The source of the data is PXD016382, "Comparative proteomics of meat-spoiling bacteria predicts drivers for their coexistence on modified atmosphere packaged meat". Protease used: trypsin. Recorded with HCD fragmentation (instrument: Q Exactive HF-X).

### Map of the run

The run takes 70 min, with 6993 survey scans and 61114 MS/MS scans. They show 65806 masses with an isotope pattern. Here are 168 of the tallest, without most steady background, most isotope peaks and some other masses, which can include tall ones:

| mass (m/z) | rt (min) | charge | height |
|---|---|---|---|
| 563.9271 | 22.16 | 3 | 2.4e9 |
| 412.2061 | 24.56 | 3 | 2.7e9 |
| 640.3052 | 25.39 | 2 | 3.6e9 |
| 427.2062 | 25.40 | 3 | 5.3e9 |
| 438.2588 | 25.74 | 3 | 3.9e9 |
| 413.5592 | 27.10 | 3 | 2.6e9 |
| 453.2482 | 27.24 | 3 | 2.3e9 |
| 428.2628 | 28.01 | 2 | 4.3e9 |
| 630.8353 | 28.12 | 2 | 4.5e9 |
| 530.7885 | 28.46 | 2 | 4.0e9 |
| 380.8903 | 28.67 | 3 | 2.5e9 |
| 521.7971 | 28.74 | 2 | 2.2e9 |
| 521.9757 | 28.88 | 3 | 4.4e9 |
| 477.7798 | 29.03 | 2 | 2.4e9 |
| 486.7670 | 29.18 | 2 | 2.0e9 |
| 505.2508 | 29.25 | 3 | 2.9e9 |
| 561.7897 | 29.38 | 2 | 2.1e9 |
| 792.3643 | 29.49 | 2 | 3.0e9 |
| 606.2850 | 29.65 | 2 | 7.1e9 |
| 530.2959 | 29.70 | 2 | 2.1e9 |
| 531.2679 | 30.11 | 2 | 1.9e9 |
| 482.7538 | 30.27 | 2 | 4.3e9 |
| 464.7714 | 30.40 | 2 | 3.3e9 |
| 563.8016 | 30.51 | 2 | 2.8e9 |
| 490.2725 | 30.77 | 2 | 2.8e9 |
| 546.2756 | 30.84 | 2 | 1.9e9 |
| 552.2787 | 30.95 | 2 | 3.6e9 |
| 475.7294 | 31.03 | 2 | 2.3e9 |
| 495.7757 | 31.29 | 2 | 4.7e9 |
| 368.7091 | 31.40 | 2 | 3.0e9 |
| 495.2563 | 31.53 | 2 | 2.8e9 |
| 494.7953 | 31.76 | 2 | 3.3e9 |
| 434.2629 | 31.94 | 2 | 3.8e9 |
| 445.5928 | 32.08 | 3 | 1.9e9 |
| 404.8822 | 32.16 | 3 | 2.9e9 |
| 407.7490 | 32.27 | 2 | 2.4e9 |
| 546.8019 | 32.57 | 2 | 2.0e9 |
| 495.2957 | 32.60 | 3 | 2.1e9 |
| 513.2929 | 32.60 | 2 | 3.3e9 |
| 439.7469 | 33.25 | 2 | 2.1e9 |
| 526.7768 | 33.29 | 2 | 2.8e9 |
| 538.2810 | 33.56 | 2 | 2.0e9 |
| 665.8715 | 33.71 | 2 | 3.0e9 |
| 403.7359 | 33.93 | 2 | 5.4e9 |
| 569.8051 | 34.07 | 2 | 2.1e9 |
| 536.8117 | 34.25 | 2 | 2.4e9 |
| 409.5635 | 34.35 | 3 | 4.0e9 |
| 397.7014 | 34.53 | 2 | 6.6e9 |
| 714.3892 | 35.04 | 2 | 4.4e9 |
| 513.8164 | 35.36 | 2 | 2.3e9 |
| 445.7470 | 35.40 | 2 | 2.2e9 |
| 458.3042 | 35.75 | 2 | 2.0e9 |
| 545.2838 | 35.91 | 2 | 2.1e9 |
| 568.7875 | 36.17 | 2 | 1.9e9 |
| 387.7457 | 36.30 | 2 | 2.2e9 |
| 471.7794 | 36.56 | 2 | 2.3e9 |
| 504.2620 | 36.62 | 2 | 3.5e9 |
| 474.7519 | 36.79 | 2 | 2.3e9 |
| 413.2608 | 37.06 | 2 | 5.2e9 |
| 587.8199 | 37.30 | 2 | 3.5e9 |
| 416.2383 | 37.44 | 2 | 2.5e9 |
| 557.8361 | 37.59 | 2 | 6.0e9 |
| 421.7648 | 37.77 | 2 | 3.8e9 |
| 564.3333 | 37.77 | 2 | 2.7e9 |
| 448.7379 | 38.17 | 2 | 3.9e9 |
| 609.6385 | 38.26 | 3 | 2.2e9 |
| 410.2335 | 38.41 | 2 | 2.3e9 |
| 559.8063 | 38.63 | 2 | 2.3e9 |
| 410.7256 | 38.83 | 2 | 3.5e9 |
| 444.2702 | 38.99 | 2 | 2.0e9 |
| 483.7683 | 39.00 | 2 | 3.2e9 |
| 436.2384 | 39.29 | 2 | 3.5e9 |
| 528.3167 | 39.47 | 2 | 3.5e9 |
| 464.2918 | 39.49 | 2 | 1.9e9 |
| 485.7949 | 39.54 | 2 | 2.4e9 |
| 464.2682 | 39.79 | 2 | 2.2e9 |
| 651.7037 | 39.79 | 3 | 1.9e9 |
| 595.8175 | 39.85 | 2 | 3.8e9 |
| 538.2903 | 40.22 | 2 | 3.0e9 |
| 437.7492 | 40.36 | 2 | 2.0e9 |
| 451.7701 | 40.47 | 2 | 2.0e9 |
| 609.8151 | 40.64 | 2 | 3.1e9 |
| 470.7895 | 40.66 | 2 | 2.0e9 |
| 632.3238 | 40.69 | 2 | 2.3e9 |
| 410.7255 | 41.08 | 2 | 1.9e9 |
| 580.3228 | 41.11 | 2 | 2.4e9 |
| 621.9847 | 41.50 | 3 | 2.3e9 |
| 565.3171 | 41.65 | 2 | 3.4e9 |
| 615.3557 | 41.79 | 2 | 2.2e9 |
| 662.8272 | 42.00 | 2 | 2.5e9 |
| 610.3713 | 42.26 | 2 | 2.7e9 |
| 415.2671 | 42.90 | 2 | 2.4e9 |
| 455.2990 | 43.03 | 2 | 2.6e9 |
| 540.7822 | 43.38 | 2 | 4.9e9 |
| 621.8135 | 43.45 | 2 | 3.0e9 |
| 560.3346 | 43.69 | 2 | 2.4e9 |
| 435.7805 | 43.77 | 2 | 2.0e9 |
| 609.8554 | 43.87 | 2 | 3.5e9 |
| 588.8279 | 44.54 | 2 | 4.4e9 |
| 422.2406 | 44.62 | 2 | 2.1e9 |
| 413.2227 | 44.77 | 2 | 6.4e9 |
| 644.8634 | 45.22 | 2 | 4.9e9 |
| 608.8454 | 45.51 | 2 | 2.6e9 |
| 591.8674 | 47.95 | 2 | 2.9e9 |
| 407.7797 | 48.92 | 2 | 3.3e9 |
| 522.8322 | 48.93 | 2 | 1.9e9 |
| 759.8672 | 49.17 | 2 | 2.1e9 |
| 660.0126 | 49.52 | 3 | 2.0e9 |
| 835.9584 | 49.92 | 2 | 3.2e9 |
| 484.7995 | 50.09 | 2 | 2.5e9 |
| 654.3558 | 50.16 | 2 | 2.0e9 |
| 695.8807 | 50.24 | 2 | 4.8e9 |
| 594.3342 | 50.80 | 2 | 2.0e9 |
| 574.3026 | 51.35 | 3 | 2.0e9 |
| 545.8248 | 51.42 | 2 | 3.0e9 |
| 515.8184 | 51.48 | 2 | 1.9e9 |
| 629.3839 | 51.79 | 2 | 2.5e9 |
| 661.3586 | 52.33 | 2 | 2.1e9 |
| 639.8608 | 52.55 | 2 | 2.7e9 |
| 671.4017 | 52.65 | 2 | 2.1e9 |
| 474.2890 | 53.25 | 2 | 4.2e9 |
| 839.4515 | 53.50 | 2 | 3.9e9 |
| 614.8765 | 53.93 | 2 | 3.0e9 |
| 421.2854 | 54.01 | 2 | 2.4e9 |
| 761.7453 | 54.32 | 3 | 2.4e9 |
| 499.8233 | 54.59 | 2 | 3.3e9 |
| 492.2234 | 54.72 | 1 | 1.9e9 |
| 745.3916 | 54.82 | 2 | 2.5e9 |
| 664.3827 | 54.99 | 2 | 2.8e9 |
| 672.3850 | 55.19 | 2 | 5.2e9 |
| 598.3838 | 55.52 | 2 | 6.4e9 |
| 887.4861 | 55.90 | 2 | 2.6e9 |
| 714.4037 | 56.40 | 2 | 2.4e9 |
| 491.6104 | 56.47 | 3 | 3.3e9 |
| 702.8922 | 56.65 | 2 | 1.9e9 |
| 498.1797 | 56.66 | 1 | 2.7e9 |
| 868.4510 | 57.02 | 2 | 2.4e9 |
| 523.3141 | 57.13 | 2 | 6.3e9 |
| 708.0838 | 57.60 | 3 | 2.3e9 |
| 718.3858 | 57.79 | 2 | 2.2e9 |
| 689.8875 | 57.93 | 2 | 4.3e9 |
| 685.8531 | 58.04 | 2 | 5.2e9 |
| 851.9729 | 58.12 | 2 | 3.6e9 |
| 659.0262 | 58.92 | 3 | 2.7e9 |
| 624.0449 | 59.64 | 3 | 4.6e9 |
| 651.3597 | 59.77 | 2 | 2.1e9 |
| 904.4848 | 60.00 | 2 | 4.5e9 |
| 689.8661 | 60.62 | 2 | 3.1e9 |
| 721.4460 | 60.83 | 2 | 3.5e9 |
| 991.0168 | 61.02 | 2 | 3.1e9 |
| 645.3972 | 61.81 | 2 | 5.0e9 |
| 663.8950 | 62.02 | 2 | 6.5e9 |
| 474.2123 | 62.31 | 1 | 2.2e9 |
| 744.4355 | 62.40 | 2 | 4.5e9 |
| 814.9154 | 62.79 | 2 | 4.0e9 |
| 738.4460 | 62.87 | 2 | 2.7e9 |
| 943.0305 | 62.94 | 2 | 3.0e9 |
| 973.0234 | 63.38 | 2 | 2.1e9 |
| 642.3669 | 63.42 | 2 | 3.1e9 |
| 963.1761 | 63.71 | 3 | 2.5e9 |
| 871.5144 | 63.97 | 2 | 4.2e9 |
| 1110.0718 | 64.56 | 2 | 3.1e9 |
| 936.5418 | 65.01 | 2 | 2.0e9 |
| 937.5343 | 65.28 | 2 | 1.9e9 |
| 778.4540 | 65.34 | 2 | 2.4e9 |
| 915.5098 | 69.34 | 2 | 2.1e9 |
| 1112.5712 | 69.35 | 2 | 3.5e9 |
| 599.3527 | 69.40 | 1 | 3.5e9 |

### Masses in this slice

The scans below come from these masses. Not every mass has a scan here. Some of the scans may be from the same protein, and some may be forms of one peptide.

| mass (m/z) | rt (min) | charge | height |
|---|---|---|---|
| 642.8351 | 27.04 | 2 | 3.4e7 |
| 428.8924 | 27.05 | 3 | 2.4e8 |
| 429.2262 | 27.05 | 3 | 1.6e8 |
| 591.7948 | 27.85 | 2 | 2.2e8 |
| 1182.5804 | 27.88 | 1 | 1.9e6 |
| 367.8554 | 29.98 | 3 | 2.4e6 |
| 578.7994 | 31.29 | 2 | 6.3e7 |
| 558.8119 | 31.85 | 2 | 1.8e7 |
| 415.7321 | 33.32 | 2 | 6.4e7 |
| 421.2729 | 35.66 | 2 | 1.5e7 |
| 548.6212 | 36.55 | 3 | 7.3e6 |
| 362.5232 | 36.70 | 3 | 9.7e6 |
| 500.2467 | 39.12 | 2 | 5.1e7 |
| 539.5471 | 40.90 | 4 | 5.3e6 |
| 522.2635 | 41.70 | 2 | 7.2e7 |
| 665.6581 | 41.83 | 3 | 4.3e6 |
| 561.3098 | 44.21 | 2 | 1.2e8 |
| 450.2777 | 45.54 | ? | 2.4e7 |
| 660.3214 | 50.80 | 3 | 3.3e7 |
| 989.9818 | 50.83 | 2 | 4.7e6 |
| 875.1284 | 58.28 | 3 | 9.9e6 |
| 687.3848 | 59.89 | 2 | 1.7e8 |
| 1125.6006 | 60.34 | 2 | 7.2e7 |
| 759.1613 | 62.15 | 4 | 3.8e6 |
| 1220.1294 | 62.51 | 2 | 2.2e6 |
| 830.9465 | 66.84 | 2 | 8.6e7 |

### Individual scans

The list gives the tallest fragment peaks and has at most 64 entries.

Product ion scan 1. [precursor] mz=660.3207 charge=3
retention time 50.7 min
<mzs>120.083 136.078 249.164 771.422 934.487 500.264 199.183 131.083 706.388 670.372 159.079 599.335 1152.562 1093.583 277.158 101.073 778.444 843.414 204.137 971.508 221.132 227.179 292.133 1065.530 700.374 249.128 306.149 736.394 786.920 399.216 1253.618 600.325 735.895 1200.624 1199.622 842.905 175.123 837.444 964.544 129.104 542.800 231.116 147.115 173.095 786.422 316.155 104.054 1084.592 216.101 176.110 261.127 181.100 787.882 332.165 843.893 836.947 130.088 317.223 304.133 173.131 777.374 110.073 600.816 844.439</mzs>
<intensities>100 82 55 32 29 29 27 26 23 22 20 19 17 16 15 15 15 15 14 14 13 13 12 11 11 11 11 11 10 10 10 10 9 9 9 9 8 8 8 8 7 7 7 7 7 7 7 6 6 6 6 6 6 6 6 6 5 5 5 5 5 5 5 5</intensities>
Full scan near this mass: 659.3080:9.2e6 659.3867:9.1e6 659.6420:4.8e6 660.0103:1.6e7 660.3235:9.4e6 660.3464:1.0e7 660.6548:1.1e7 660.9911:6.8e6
Assigned peaks: {"175.123": "y1 +R", "399.216": "y3 +SH", "500.264": "y4 +T", "599.335": "y5 +V", "670.372": "y6 +A", "771.422": "y7 +T", "934.487": "y8 +Y", "1065.530": "y9 +M", "1152.562": "y10 +S", "1253.618": "y11 +T", "787.882": "y14(2+) +SSF", "277.158": "b2 +IY", "842.905": "y15-H2O(2+)", "249.164": "a2", "173.095": "int(TA)", "216.101": "int(QS)", "221.132": "int(FT-CO)", "231.116": "int(FT-H2O)", "249.128": "int(FT)", "292.133": "int(YQ)", "101.073": "imm(Q)", "104.054": "imm(M)", "110.073": "imm(H)", "120.083": "imm(F)", "136.078": "imm(Y)", "843.414": "y15-H2O(2+) isotope"}
Sequence: IYQSSFTSMYTAVTSHR
Confidence: high
From: Glutathione reductase (CKN69_06045, A0A7Z8G5L4)
Likely also present: SAFTTASIDLGAHPEYLGK, charge 3, m/z 660.01; its peaks: y1 147.115, b2 159.079, y2 204.137, b3 306.149, y3 317.223, y6 706.388, y9 971.508, y10 1084.592, y11 1199.622

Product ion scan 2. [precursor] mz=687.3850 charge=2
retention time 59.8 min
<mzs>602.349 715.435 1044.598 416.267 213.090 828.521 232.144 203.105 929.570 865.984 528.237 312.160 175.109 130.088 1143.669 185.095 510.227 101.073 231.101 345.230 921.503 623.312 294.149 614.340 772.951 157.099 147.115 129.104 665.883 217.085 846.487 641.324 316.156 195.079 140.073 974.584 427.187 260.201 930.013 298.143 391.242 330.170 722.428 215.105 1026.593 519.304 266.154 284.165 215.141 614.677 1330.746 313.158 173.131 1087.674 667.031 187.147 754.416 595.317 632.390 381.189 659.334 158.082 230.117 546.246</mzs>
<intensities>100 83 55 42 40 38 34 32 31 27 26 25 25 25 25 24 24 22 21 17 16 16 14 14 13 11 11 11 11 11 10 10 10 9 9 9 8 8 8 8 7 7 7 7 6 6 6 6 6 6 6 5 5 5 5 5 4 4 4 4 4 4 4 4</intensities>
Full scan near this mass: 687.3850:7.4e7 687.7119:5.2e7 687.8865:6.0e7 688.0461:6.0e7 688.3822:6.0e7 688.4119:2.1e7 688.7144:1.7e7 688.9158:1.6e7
Assigned peaks: {"232.144": "y2 +GR", "345.230": "y3 +I", "416.267": "y4 +A", "602.349": "y5 +W", "715.435": "y6 +I", "828.521": "y7 +L", "929.570": "y8 +T", "1044.598": "y9 +D", "1143.669": "y10 +V", "231.101": "b2 +ET", "330.170": "b3 +V", "546.246": "b5 +DT", "659.334": "b6 +L", "1026.593": "y9-H2O", "213.090": "b2-H2O", "312.160": "b3-H2O", "427.187": "b4-H2O", "528.237": "b5-H2O", "641.324": "b6-H2O", "203.105": "a2", "187.147": "int(TL-CO)", "215.105": "int(VD)", "215.141": "int(TL)", "217.085": "int(DT)", "298.143": "int(TVD-H2O)", "316.156": "int(TVD)"}
Sequence: ETVDTLIWAIGR
Confidence: very high
From: Glutathione reductase (CKN69_06045, A0A7Z8G5L4)

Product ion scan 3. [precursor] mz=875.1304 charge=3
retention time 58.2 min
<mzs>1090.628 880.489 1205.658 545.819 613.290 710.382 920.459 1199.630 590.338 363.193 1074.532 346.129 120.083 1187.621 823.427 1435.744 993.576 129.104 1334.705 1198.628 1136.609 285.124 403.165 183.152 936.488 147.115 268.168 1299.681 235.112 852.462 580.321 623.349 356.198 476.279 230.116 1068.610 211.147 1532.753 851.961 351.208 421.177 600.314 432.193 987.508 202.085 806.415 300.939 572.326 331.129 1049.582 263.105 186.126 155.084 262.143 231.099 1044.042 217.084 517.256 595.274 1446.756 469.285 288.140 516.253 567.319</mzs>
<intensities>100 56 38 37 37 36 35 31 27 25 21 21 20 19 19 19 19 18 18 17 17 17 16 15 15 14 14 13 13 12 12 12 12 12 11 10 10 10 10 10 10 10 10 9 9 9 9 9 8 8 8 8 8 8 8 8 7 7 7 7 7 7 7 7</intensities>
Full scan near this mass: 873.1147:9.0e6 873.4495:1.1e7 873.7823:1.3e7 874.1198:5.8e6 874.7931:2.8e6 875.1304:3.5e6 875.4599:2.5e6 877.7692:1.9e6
Assigned peaks: {"147.115": "y1 +K", "262.143": "y2 +D", "363.193": "y3 +T", "476.279": "y4 +I", "623.349": "y5 +F", "710.382": "y6 +S", "880.489": "y8 +GL", "993.576": "y9 +L", "1090.628": "y10 +P", "545.819": "y10(2+)", "1205.658": "y11 +D", "1334.705": "y12 +E", "1435.744": "y13 +T", "851.961": "y16(2+) +PGL", "186.126": "b2 +GK", "590.338": "b6", "806.415": "b8 +SE", "920.459": "b9 +N", "1074.532": "b11 +PG", "1187.621": "b12 +L", "1532.753": "b15 +TED", "129.104": "y1-H2O", "572.326": "b6-H2O", "155.084": "int(PG)", "183.152": "int(PL-CO)", "211.147": "int(PL)", "217.084": "int(SE)", "231.099": "int(TE)", "235.112": "int(SF)", "268.168": "int(PGL)", "331.129": "int(SEN)", "346.129": "int(TED)", "613.290": "int(PGLTED)", "120.083": "imm(F)", "852.462": "y16(2+) isotope"}
Sequence: GKGTFVSENPGLTEDPLGLSFITDK at M+1
Confidence: very high
From: FadR family transcriptional regulator (MX635_00485, A0AAW8R9B2)

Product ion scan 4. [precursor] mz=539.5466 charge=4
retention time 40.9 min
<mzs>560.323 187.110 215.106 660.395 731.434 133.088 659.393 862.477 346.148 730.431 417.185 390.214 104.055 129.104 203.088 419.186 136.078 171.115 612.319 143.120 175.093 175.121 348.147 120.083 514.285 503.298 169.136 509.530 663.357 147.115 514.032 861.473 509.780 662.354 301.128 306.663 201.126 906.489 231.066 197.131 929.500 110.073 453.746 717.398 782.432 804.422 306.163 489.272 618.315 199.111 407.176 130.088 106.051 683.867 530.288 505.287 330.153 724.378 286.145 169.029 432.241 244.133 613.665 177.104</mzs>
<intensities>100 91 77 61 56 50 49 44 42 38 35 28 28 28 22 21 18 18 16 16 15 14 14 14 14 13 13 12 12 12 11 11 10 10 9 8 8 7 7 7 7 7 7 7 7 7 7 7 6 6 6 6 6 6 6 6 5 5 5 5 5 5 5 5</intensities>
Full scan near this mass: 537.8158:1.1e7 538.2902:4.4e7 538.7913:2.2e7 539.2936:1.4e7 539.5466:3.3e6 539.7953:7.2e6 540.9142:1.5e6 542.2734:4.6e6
Assigned peaks: {"147.115": "y1 +K", "489.272": "y4 +VNE", "618.315": "y5 +E", "804.422": "y7 +SV", "514.032": "y18(4+)", "199.111": "b2 +TP", "129.104": "y1-H2O", "130.088": "y1-NH3", "171.115": "a2", "110.073": "imm(H)", "514.285": "y18(4+) isotope"}
Sequence: TPVTETLKLEHTSVEVNEK at M+1
Confidence: moderate
From: Glutathione reductase (CKN69_06045, A0A7Z8G5L4), if the peptide is right

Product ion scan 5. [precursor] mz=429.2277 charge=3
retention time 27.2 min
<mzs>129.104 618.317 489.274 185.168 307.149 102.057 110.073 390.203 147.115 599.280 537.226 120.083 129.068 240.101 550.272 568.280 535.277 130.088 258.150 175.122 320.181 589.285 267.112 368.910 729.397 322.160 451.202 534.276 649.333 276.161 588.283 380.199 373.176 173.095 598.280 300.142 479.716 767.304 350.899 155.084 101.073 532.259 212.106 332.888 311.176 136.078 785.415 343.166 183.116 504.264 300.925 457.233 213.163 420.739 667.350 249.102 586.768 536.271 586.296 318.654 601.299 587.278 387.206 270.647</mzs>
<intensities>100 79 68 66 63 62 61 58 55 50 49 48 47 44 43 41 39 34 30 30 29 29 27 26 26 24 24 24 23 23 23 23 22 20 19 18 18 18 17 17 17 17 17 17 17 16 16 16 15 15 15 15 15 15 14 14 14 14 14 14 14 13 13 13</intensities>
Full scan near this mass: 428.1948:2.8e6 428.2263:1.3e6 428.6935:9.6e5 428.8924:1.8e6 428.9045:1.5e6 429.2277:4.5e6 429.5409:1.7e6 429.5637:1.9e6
Assigned peaks: {"147.115": "y1 +K", "276.161": "y2 +E", "390.203": "y3 +N", "489.274": "y4 +V", "618.317": "y5 +E", "586.296": "y10(2+)", "380.199": "b3 +LEH", "568.280": "b5 +TS", "667.350": "b6 +V", "129.104": "y1-H2O", "130.088": "y1-NH3", "258.150": "y2-H2O", "373.176": "y3-NH3", "550.272": "b5-H2O", "649.333": "b6-H2O", "343.166": "int(EVN)", "102.057": "imm(E)", "110.073": "imm(H)"}
Sequence: LEHTSVEVNEK at M+1
Confidence: very high
From: Glutathione reductase (CKN69_06045, A0A7Z8G5L4)

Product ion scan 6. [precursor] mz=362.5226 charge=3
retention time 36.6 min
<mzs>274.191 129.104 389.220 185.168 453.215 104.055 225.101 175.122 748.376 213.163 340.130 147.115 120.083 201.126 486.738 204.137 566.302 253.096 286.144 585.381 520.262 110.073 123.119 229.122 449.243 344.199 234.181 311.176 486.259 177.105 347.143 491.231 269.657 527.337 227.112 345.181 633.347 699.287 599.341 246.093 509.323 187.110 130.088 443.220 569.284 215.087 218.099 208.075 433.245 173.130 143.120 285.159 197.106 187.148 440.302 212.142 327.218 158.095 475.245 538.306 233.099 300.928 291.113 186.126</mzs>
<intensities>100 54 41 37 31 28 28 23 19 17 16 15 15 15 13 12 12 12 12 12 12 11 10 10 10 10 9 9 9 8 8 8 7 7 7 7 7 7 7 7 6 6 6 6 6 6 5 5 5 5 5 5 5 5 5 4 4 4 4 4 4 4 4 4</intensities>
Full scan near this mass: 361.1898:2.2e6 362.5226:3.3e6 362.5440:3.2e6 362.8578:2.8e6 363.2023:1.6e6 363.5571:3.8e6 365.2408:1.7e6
Assigned peaks: {"175.122": "y1 +R", "274.191": "y2 +V", "389.220": "y3 +D", "520.262": "y4 +M", "633.347": "y5 +L", "748.376": "y6 +D", "443.220": "y7(2+) +H", "486.738": "y8(2+) +S", "201.126": "b2 +LS", "453.215": "b4 +HD", "227.112": "b4(2+)", "566.302": "b5 +L", "158.095": "y1-NH3", "173.130": "a2", "538.306": "a5", "197.106": "int(SH-CO)", "225.101": "int(SH)", "229.122": "int(DL)", "253.096": "int(HD)", "340.130": "int(SHD)", "104.055": "imm(M)", "110.073": "imm(H)"}
Sequence: LSHDLMDVR
Confidence: very high
From: FadR family transcriptional regulator (MX635_00485, A0AAW8R9B2)

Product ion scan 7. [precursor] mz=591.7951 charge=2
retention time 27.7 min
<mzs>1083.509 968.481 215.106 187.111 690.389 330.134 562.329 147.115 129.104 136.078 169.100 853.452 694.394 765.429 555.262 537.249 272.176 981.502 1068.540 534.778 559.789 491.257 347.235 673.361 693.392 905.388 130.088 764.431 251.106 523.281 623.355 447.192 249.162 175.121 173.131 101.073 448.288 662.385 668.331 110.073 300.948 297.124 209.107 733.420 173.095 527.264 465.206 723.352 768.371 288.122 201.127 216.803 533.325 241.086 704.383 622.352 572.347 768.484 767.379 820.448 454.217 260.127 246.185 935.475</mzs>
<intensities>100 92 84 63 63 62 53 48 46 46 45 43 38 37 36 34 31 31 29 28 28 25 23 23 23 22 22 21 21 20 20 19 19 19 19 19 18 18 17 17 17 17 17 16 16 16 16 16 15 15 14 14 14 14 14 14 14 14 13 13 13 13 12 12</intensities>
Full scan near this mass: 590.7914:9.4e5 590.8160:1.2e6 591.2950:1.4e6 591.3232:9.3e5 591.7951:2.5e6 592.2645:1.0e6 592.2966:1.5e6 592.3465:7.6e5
Assigned peaks: {"147.115": "y1 +K", "246.185": "y2 +V", "347.235": "y3 +T", "448.288": "y4 +T", "562.329": "y5 +N", "690.389": "y6 +Q", "853.452": "y7 +Y", "968.481": "y8 +D", "1083.509": "y9 +D", "215.106": "b2 +VD", "330.134": "b3 +D", "129.104": "y1-H2O", "130.088": "y1-NH3", "673.361": "y6-NH3", "187.111": "a2", "173.131": "int(TV-CO)", "201.127": "int(TV)", "101.073": "imm(Q)", "136.078": "imm(Y)"}
Sequence: VDDYQNTTVK
Confidence: very high
From: a variant or close relative of Glutathione reductase (CKN69_06045, A0A7Z8G5L4)

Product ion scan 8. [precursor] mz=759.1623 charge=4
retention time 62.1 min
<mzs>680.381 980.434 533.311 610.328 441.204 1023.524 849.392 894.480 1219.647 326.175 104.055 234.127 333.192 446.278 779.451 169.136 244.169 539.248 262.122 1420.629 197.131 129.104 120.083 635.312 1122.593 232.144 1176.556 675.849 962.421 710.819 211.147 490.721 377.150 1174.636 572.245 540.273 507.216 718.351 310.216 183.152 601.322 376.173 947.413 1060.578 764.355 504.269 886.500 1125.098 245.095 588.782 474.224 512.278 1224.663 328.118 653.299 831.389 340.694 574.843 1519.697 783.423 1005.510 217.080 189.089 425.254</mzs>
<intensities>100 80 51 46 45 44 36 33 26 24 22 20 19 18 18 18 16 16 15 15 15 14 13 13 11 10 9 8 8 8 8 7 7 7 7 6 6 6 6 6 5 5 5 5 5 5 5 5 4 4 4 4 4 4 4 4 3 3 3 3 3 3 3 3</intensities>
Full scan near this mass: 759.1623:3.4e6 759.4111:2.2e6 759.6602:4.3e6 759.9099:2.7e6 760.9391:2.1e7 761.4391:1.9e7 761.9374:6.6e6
Assigned peaks: {"244.169": "y2 +PK", "1060.578": "y20(2+)", "1125.098": "y21(2+) +E", "1174.636": "y22(2+) +V", "783.423": "y22(3+)", "886.500": "y25(3+) +PLV", "262.122": "b2 +NF", "377.150": "b3 +D", "129.104": "y1-H2O", "245.095": "b2-NH3", "234.127": "a2", "104.055": "imm(M)", "120.083": "imm(F)"}
Sequence: NFDPLVVEGLVEAMKQDGPTLHTNAIPK
Confidence: low
From: Glutathione reductase (CKN69_06045, A0A7Z8G5L4), if the peptide is right

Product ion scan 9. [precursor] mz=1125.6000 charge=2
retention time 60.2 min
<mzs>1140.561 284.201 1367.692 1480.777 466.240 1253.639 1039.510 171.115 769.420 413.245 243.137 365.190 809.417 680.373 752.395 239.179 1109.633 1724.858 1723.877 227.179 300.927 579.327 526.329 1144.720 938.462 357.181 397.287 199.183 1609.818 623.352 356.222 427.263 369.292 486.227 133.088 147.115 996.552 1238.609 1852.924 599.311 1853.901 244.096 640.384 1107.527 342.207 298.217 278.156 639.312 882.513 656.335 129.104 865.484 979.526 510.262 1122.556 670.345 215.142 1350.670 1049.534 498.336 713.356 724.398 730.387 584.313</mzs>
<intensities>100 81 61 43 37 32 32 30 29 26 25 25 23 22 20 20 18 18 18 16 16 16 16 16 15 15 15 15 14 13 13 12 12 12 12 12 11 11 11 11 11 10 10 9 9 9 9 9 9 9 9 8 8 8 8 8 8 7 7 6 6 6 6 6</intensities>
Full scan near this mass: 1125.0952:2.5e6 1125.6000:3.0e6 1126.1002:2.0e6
Assigned peaks: no ion series assigned
Sequence: no peptide assigned

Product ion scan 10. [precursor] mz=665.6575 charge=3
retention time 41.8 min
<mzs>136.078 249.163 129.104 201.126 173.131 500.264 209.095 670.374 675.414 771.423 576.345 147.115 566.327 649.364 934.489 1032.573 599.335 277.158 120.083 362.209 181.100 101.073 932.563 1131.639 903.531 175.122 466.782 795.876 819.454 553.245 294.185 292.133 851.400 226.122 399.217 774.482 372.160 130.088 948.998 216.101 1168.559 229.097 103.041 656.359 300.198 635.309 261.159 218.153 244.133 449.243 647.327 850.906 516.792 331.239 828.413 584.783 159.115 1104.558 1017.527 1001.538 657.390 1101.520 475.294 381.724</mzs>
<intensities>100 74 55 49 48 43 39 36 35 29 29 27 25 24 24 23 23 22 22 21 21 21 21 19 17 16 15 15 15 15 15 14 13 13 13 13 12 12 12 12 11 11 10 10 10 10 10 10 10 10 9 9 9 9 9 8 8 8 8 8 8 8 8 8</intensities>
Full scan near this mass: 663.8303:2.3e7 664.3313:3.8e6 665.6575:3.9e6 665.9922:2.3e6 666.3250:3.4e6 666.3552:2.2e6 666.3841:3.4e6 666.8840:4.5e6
Relative to scan 1, this peptide measures about 16.01 Da heavier. Shared peaks include that scan's b2, y1, y3, y4, y5, y6, y7 and y8. Shifted by that mass, divided by the ion's charge: that scan's y10 to 1168.559, y14(2+) to 795.876.
Assigned peaks: {"175.122": "y1 +R", "399.217": "y3 +SH", "500.264": "y4 +T", "599.335": "y5 +V", "670.374": "y6 +A", "771.423": "y7 +T", "934.489": "y8 +Y", "1168.559": "y10 +SM(+15.99)", "584.783": "y10(2+)", "635.309": "y11(2+) +T", "795.876": "y14(2+) +SSF", "277.158": "b2 +IY", "1017.527": "y9-CH4SO", "1104.558": "y10-CH4SO", "850.906": "y15-H2O(2+)", "851.400": "y15-NH3(2+)", "249.163": "a2", "101.073": "imm(Q)", "120.083": "imm(F)", "136.078": "imm(Y)"}
Sequence: IYQSSFTSM(+15.99)YTAVTSHR
Confidence: very high
From: Glutathione reductase (CKN69_06045, A0A7Z8G5L4)
Likely also present: SLVETDKIDLAK, charge 2, m/z 666.38; its peaks: y1 147.115, b2 201.126, y2 218.153, b3 300.198, y3 331.239, y8 903.531, y9 1032.573, y10 1131.639

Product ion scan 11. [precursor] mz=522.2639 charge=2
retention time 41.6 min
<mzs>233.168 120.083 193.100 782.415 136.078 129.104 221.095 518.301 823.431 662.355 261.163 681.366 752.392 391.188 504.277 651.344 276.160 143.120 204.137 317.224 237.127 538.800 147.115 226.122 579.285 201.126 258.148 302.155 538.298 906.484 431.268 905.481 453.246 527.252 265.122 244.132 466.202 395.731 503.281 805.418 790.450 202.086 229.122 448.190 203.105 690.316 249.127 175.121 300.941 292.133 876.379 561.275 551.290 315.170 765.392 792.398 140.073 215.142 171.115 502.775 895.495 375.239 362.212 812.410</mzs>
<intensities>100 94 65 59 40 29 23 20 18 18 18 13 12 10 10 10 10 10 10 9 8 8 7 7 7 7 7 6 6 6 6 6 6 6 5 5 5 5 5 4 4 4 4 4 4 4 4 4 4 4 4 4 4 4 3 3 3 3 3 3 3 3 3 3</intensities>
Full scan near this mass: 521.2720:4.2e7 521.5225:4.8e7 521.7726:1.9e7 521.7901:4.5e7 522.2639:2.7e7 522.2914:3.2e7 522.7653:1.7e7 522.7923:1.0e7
Assigned peaks: {"147.115": "y1 +K", "276.160": "y2 +E", "391.188": "y3 +D", "504.277": "y4 +I", "651.344": "y5 +F", "752.392": "y6 +T", "823.431": "y7 +A", "221.095": "b2 +GY", "292.133": "b3 +A", "129.104": "y1-H2O", "258.148": "y2-H2O", "805.418": "y7-H2O", "193.100": "a2", "120.083": "imm(F)", "136.078": "imm(Y)"}
Sequence: GYATFIDEK
Confidence: very high
From: Glutathione reductase (CKN69_06045, A0A7Z8G5L4)
Likely also present: FITYSNLGK, charge 2, m/z 521.79; its peaks: y2 204.137, b2 261.163, y3 317.224, b3 362.212, y4 431.268, y5 518.301, y6 681.366, y7 782.415, y8 895.495

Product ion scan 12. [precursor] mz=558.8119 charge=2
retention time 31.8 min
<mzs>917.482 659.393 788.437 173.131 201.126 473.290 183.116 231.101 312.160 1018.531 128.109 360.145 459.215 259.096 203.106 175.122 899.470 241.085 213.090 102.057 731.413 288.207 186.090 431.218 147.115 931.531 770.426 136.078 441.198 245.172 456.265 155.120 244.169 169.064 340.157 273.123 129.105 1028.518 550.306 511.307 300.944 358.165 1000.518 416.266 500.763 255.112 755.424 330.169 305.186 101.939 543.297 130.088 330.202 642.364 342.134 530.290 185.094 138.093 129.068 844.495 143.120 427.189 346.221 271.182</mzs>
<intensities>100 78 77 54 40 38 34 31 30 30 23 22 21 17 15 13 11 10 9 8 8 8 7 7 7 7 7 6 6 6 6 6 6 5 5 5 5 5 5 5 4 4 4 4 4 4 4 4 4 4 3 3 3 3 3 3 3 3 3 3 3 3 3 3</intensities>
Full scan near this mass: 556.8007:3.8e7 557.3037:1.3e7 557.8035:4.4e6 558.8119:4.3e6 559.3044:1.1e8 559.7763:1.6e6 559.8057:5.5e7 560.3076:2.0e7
Assigned peaks: {"147.115": "y1 +K", "305.186": "y3 +AS", "731.413": "y7", "844.495": "y8 +L", "931.531": "y9 +S", "186.090": "b2 +GQ", "273.123": "b3 +S", "129.105": "y1-H2O", "130.088": "y1-NH3", "642.364": "y6-H2O", "169.064": "b2-NH3", "255.112": "b3-H2O", "550.306": "precursor-NH3(2+)"}
Sequence: GQSLAQQVASK
Confidence: high
From: a variant or close relative of FadR family transcriptional regulator (MX635_00485, A0AAW8R9B2)
Likely also present: VTEEVSGQLR, charge 2, m/z 559.30; its peaks: y1 175.122, b2 201.126, y2 288.207, b3 330.169, y3 416.266, b4 459.215, y4 473.290, y6 659.393, y7 788.437, y8 917.482, y9 1018.531

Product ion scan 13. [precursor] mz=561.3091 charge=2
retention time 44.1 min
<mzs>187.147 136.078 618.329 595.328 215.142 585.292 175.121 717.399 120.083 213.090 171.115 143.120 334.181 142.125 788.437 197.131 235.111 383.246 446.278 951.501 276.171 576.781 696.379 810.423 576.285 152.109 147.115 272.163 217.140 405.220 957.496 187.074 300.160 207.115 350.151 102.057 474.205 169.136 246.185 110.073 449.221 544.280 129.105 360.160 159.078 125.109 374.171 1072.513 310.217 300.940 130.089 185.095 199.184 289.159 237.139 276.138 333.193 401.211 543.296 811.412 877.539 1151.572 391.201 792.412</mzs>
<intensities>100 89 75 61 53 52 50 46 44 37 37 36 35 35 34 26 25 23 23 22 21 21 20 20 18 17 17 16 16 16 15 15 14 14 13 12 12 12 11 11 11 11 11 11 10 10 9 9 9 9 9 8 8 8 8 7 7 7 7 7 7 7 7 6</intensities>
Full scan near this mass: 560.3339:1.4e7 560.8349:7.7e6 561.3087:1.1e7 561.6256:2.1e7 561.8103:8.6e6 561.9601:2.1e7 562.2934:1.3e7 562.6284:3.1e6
Assigned peaks: {"175.121": "y1 +R", "333.193": "y3 +TG", "446.278": "y4 +I", "618.329": "y6 +GD", "717.399": "y7 +V", "788.437": "y8 +A", "951.501": "y9 +Y", "171.115": "b2 +GI", "334.181": "b3 +Y", "405.220": "b4 +A", "544.280": "y5-NH3", "543.296": "b6-H2O", "143.120": "a2", "272.163": "int(ITG)", "391.201": "int(YAVG)", "136.078": "imm(Y)"}
Sequence: GIYAVGDITGR
Confidence: very high
From: Glutathione reductase (CKN69_06045, A0A7Z8G5L4)
Likely also present: LTLGEPDFNTPDHVK, charge 3, m/z 561.63; its peaks: y1 147.115, b2 215.142, y2 246.185, y3 383.246, y5 595.328, y6 696.379, y7 810.423, y8 957.496

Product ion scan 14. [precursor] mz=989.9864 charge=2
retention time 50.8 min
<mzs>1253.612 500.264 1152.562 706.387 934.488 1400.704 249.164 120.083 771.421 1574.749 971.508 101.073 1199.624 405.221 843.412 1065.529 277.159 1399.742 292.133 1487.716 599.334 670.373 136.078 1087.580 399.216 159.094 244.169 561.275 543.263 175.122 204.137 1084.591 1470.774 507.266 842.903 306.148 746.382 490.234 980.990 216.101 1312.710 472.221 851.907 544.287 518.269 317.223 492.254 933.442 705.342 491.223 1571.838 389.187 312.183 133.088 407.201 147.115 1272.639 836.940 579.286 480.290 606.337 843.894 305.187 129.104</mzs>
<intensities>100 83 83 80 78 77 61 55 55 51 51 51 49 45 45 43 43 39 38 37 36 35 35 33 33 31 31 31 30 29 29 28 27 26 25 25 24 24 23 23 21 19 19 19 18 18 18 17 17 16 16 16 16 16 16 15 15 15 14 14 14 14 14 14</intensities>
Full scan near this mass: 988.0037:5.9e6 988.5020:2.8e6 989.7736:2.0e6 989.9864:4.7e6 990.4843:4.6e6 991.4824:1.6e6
The same neutral mass as scan 1, in a different charge state and at about the same time. Shared peaks include that scan's y4, y5, y6, y7, y8, y9, y10 and y11.
Assigned peaks: {"175.122": "y1 +R", "312.183": "y2 +H", "399.216": "y3 +S", "500.264": "y4 +T", "599.334": "y5 +V", "670.373": "y6 +A", "771.421": "y7 +T", "934.488": "y8 +Y", "1065.529": "y9 +M", "1152.562": "y10 +S", "1253.612": "y11 +T", "1487.716": "y13 +SF", "1574.749": "y14 +S", "851.907": "y15(2+) +Q", "933.442": "y16(2+) +Y", "277.159": "b2 +IY", "405.221": "b3 +Q", "492.254": "b4 +S", "579.286": "b5 +S", "842.903": "y15-H2O(2+)", "561.275": "b5-H2O", "249.164": "a2", "216.101": "int(QS)", "292.133": "int(YQ)", "101.073": "imm(Q)", "120.083": "imm(F)", "136.078": "imm(Y)", "843.412": "y15-H2O(2+) isotope"}
Sequence: IYQSSFTSMYTAVTSHR
Confidence: very high
From: Glutathione reductase (CKN69_06045, A0A7Z8G5L4)
Likely also present: SAFTTASIDLGAHPEYLGK, charge 2, m/z 989.51; its peaks: y1 147.115, y2 204.137, b3 306.148, y3 317.223, b4 407.201, y4 480.290, y6 706.387, y9 971.508, y10 1084.591, y11 1199.624, b13 1272.639, y12 1312.710, y13 1399.742, y14 1470.774, y15 1571.838

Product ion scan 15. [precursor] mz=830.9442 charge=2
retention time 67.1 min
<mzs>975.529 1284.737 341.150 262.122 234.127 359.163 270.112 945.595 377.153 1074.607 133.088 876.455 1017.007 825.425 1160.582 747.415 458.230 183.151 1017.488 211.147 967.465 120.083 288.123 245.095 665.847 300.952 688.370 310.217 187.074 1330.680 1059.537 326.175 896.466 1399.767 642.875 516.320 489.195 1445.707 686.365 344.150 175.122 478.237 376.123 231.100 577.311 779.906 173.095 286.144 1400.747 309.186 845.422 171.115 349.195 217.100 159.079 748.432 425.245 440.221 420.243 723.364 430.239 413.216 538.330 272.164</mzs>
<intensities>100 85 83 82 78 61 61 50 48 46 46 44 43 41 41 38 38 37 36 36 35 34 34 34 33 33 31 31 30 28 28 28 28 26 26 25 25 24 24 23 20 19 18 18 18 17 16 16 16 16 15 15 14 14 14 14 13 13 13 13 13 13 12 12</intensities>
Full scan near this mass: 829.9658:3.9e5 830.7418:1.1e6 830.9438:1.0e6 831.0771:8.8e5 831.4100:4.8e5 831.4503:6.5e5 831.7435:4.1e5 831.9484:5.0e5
Assigned peaks: {"349.195": "y3 +AMK", "478.237": "y4 +E", "577.311": "y5 +V", "747.415": "y7 +GL", "876.455": "y8 +E", "975.529": "y9 +V", "1074.607": "y10 +V", "1284.737": "y12 +PL", "642.875": "y12(2+)", "1399.767": "y13 +D", "262.122": "b2 +NF", "377.153": "b3 +D", "686.365": "b6 +PLV", "245.095": "b2-NH3", "896.466": "b8-H2O", "234.127": "a2", "286.144": "int(VEG)", "310.217": "int(PLV)", "326.175": "int(DPL)", "425.245": "int(DPLV)", "538.330": "int(PLVVE)", "120.083": "imm(F)"}
Sequence: NFDPLVVEGLVEAMK
Confidence: very high
From: Glutathione reductase (CKN69_06045, A0A7Z8G5L4)

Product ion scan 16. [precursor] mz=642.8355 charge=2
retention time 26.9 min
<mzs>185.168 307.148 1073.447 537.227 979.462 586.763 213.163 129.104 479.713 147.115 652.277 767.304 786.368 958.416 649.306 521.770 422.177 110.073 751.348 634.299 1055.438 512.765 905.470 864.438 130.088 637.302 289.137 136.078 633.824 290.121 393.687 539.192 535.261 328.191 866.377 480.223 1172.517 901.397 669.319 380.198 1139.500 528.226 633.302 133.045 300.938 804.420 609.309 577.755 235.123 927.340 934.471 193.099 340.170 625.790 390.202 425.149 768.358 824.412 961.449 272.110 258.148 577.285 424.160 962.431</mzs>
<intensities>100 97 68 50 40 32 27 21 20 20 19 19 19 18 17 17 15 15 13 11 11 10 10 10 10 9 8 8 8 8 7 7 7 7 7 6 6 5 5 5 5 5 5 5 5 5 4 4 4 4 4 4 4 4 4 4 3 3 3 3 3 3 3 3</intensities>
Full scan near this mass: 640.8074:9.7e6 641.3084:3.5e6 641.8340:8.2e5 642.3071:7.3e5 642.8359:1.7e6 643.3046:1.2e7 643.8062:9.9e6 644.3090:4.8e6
Assigned peaks: {"147.115": "y1 +K", "390.202": "y3 +NE", "804.420": "y7", "905.470": "y8 +T", "521.770": "y9(2+) +H", "380.198": "b3 +LEH", "129.104": "y1-H2O", "130.088": "y1-NH3", "258.148": "y2-H2O", "512.765": "y9-H2O(2+)", "577.285": "y10-H2O(2+)", "633.824": "precursor-H2O(2+)", "110.073": "imm(H)"}
Sequence: LEHTSVEVNEK
Confidence: high
From: Glutathione reductase (CKN69_06045, A0A7Z8G5L4)
Likely also present: LVDGDHNIDC(+57.02)K, charge 2, m/z 643.31; its peaks: b2 213.163, y2 307.148, b3 328.191, y3 422.177, y4 535.261, b6 637.302, y5 649.306, b7 751.348, y6 786.368, b8 864.438, y7 901.397, y8 958.416, b9 979.462, y9 1073.447, b10 1139.500, y10 1172.517

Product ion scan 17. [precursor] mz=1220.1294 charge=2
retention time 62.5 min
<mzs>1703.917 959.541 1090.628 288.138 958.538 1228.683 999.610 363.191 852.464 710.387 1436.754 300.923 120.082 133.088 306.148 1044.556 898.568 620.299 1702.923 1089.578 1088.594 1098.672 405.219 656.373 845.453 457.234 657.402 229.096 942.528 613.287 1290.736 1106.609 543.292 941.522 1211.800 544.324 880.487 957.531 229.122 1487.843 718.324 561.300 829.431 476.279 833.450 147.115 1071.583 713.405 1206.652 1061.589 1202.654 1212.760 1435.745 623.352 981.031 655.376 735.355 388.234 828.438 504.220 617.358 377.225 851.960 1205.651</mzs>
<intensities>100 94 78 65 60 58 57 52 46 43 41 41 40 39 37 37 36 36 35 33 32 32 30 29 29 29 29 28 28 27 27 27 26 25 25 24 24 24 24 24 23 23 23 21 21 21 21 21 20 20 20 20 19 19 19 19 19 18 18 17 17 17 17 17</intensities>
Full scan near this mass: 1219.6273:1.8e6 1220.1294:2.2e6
Assigned peaks: {"147.115": "y1 +K", "363.191": "y3 +TD", "476.279": "y4 +I", "623.352": "y5 +F", "710.387": "y6 +S", "880.487": "y8 +GL", "1090.628": "y10 +PL", "1205.651": "y11 +D", "1435.745": "y13 +TE", "1702.923": "y16 +PGL", "851.960": "y16(2+)", "306.148": "b3 +GTF", "405.219": "b4 +V", "288.138": "b3-H2O", "718.324": "b7-NH3", "377.225": "a4", "613.287": "int(PGLTED)", "120.082": "imm(F)", "852.464": "y16(2+) isotope", "1206.652": "y11 isotope", "1436.754": "y13 isotope", "1703.917": "y16 isotope"}
Sequence: GTFVSENPGLTEDPLGLSFITDK at M+2
Confidence: high
From: FadR family transcriptional regulator (MX635_00485, A0AAW8R9B2)

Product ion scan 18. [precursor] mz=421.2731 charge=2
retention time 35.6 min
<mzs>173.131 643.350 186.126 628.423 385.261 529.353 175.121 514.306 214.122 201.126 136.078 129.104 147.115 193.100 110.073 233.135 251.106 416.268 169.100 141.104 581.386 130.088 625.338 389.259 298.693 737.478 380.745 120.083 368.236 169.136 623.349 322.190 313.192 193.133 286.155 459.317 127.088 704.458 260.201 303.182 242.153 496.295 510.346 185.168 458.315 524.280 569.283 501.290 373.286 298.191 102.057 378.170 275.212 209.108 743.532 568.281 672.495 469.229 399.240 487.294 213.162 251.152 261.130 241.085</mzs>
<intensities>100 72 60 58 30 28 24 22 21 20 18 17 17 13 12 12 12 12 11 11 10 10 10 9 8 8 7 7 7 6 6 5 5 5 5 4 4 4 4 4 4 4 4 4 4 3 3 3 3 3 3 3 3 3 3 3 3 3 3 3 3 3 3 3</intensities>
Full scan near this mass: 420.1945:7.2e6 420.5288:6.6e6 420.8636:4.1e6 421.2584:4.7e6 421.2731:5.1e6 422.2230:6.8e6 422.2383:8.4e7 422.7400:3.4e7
Assigned peaks: {"175.121": "y1 +R", "303.182": "y2 +Q", "416.268": "y3 +I", "529.353": "y4 +I", "628.423": "y5 +V", "214.122": "b2 +NV", "313.192": "b3 +V", "286.155": "y2-NH3", "399.240": "y3-NH3", "186.126": "a2"}
Sequence: NVVIIQR
Confidence: very high
From: FadR family transcriptional regulator (MX635_00485, A0AAW8R9B2)
Likely also present: M(+15.99)LAHLLK, charge 2, m/z 421.26; its peaks: y1 147.115, y2 260.201, b2 261.130, y3 373.286, b4 469.229, y4 510.346, y5 581.386

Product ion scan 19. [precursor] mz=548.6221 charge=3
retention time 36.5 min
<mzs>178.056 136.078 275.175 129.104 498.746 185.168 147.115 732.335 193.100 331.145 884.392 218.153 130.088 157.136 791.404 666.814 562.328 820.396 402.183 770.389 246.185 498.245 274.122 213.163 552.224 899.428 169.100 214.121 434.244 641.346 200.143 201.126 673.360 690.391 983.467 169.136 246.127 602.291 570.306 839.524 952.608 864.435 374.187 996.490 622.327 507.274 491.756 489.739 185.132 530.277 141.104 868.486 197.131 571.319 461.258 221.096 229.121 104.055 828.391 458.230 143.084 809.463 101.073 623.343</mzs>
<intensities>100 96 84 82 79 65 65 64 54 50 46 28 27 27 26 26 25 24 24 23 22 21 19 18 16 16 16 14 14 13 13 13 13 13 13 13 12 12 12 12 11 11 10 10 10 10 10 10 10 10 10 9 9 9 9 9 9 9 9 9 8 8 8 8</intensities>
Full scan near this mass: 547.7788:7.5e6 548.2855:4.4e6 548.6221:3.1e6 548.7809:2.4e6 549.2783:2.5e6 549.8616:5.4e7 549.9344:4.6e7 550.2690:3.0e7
Relative to scan 7, this peptide measures about 461.27 Da heavier. Shared peaks include that scan's y1, y2, y5 and y6. Shifted by that mass: that scan's b3 to 791.404 (b7 here).
Assigned peaks: {"147.115": "y1 +K", "246.185": "y2 +V", "562.328": "y5 +NTT", "690.391": "y6 +Q", "221.096": "b2 +GY", "791.404": "b7", "129.104": "y1-H2O", "130.088": "y1-NH3", "673.360": "y6-NH3", "193.100": "a2", "458.230": "int(KVDD)", "101.073": "imm(Q)", "136.078": "imm(Y)"}
Sequence: GYIKVDDYQNTTVK
Confidence: high
From: a variant or close relative of Glutathione reductase (CKN69_06045, A0A7Z8G5L4)
Likely also present: IVDM(+15.99)AEGFAK, charge 2, m/z 548.78; its peaks: b2 213.163, y2 218.153, y6 622.327, b7 732.335, y8 884.392, y9 983.467

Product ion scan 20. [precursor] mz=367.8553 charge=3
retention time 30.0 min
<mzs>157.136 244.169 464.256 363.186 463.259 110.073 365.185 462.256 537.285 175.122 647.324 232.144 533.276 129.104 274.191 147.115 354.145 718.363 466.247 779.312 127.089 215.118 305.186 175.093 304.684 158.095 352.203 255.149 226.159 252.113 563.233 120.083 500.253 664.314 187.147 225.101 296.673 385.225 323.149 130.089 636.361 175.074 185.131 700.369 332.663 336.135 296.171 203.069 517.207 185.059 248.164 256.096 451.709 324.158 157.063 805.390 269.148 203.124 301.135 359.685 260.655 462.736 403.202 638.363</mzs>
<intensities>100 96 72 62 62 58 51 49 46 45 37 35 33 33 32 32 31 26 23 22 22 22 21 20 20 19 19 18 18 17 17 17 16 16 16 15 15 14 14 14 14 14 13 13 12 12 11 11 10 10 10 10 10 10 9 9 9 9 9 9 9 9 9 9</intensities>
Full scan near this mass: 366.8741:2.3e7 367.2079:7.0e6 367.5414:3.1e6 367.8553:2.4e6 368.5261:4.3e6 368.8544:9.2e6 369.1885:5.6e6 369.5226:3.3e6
Assigned peaks: {"175.122": "y1 +R", "274.191": "y2 +V", "158.095": "y1-NH3", "110.073": "imm(H)"}
Sequence: LSHDLM(+15.99)DVR
Confidence: high
From: FadR family transcriptional regulator (MX635_00485, A0AAW8R9B2)

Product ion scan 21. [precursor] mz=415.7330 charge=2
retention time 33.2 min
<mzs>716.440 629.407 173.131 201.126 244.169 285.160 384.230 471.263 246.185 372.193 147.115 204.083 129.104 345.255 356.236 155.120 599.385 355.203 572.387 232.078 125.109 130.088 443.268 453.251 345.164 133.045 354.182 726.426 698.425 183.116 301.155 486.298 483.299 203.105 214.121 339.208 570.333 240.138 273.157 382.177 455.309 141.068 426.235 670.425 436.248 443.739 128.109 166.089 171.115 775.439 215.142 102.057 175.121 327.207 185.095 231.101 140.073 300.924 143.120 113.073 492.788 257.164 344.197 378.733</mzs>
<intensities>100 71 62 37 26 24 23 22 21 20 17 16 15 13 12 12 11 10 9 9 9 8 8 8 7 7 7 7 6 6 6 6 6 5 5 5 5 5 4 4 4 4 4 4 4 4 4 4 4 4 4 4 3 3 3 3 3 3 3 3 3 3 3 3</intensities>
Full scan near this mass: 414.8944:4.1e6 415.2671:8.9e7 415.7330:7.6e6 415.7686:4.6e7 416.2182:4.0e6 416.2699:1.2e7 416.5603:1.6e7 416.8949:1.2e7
Assigned peaks: {"147.115": "y1 +K", "244.169": "y2 +P", "486.298": "y4 +IE", "599.385": "y5 +L", "670.425": "y6 +A", "232.078": "b2 +C(+57.02)A", "345.164": "b3 +L", "129.104": "y1-H2O", "130.088": "y1-NH3", "355.203": "y3-H2O", "133.045": "a1", "204.083": "a2", "102.057": "imm(E)"}
Sequence: C(+57.02)ALIEPK
Confidence: very high
From: Glutathione reductase (CKN69_06045, A0A7Z8G5L4)

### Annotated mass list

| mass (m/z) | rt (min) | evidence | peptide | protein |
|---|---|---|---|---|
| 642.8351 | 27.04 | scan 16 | LEHTSVEVNEK | Glutathione reductase (A0A7Z8G5L4) |
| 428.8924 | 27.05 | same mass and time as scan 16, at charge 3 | LEHTSVEVNEK | Glutathione reductase (A0A7Z8G5L4) |
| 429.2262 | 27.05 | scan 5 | LEHTSVEVNEK at M+1 | Glutathione reductase (A0A7Z8G5L4) |
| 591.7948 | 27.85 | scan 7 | VDDYQNTTVK | a variant or close relative of Glutathione reductase (A0A7Z8G5L4) |
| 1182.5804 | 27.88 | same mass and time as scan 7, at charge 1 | VDDYQNTTVK | a variant or close relative of Glutathione reductase (A0A7Z8G5L4) |
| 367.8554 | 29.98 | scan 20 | LSHDLM(+15.99)DVR | FadR family transcriptional regulator (A0AAW8R9B2) |
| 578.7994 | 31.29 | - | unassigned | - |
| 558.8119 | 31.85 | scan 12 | GQSLAQQVASK | a variant or close relative of FadR family transcriptional regulator (A0AAW8R9B2) |
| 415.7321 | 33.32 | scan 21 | C(+57.02)ALIEPK | Glutathione reductase (A0A7Z8G5L4) |
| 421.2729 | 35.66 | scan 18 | NVVIIQR | FadR family transcriptional regulator (A0AAW8R9B2) |
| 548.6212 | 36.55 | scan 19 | GYIKVDDYQNTTVK | a variant or close relative of Glutathione reductase (A0A7Z8G5L4) |
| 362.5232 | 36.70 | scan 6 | LSHDLMDVR | FadR family transcriptional regulator (A0AAW8R9B2) |
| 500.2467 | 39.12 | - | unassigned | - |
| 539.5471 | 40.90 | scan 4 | TPVTETLKLEHTSVEVNEK at M+1 (uncertain) | Glutathione reductase (A0A7Z8G5L4), if the peptide is right |
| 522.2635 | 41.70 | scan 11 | GYATFIDEK | Glutathione reductase (A0A7Z8G5L4) |
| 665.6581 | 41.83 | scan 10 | IYQSSFTSM(+15.99)YTAVTSHR | Glutathione reductase (A0A7Z8G5L4) |
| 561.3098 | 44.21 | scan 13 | GIYAVGDITGR | Glutathione reductase (A0A7Z8G5L4) |
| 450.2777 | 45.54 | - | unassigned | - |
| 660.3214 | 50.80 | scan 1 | IYQSSFTSMYTAVTSHR | Glutathione reductase (A0A7Z8G5L4) |
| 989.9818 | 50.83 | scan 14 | IYQSSFTSMYTAVTSHR | Glutathione reductase (A0A7Z8G5L4) |
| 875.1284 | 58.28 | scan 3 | GKGTFVSENPGLTEDPLGLSFITDK at M+1 | FadR family transcriptional regulator (A0AAW8R9B2) |
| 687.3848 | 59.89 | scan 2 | ETVDTLIWAIGR | Glutathione reductase (A0A7Z8G5L4) |
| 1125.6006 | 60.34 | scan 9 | unassigned | - |
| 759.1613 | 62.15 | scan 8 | NFDPLVVEGLVEAMKQDGPTLHTNAIPK (uncertain) | Glutathione reductase (A0A7Z8G5L4), if the peptide is right |
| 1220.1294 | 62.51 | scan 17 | GTFVSENPGLTEDPLGLSFITDK at M+2 | FadR family transcriptional regulator (A0AAW8R9B2) |
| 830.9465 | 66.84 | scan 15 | NFDPLVVEGLVEAMK | Glutathione reductase (A0A7Z8G5L4) |

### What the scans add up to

- Scans 1, 2, 5, 7, 10, 11, 13, 14, 15, 16, 19 and 21: 9 peptides of Glutathione reductase (CKN69_06045, A0A7Z8G5L4) or of its close relatives. Scans 4 and 8 may belong here too.
- Scans 3, 6, 12, 17, 18 and 20: 5 peptides of FadR family transcriptional regulator (MX635_00485, A0AAW8R9B2) or of its close relatives.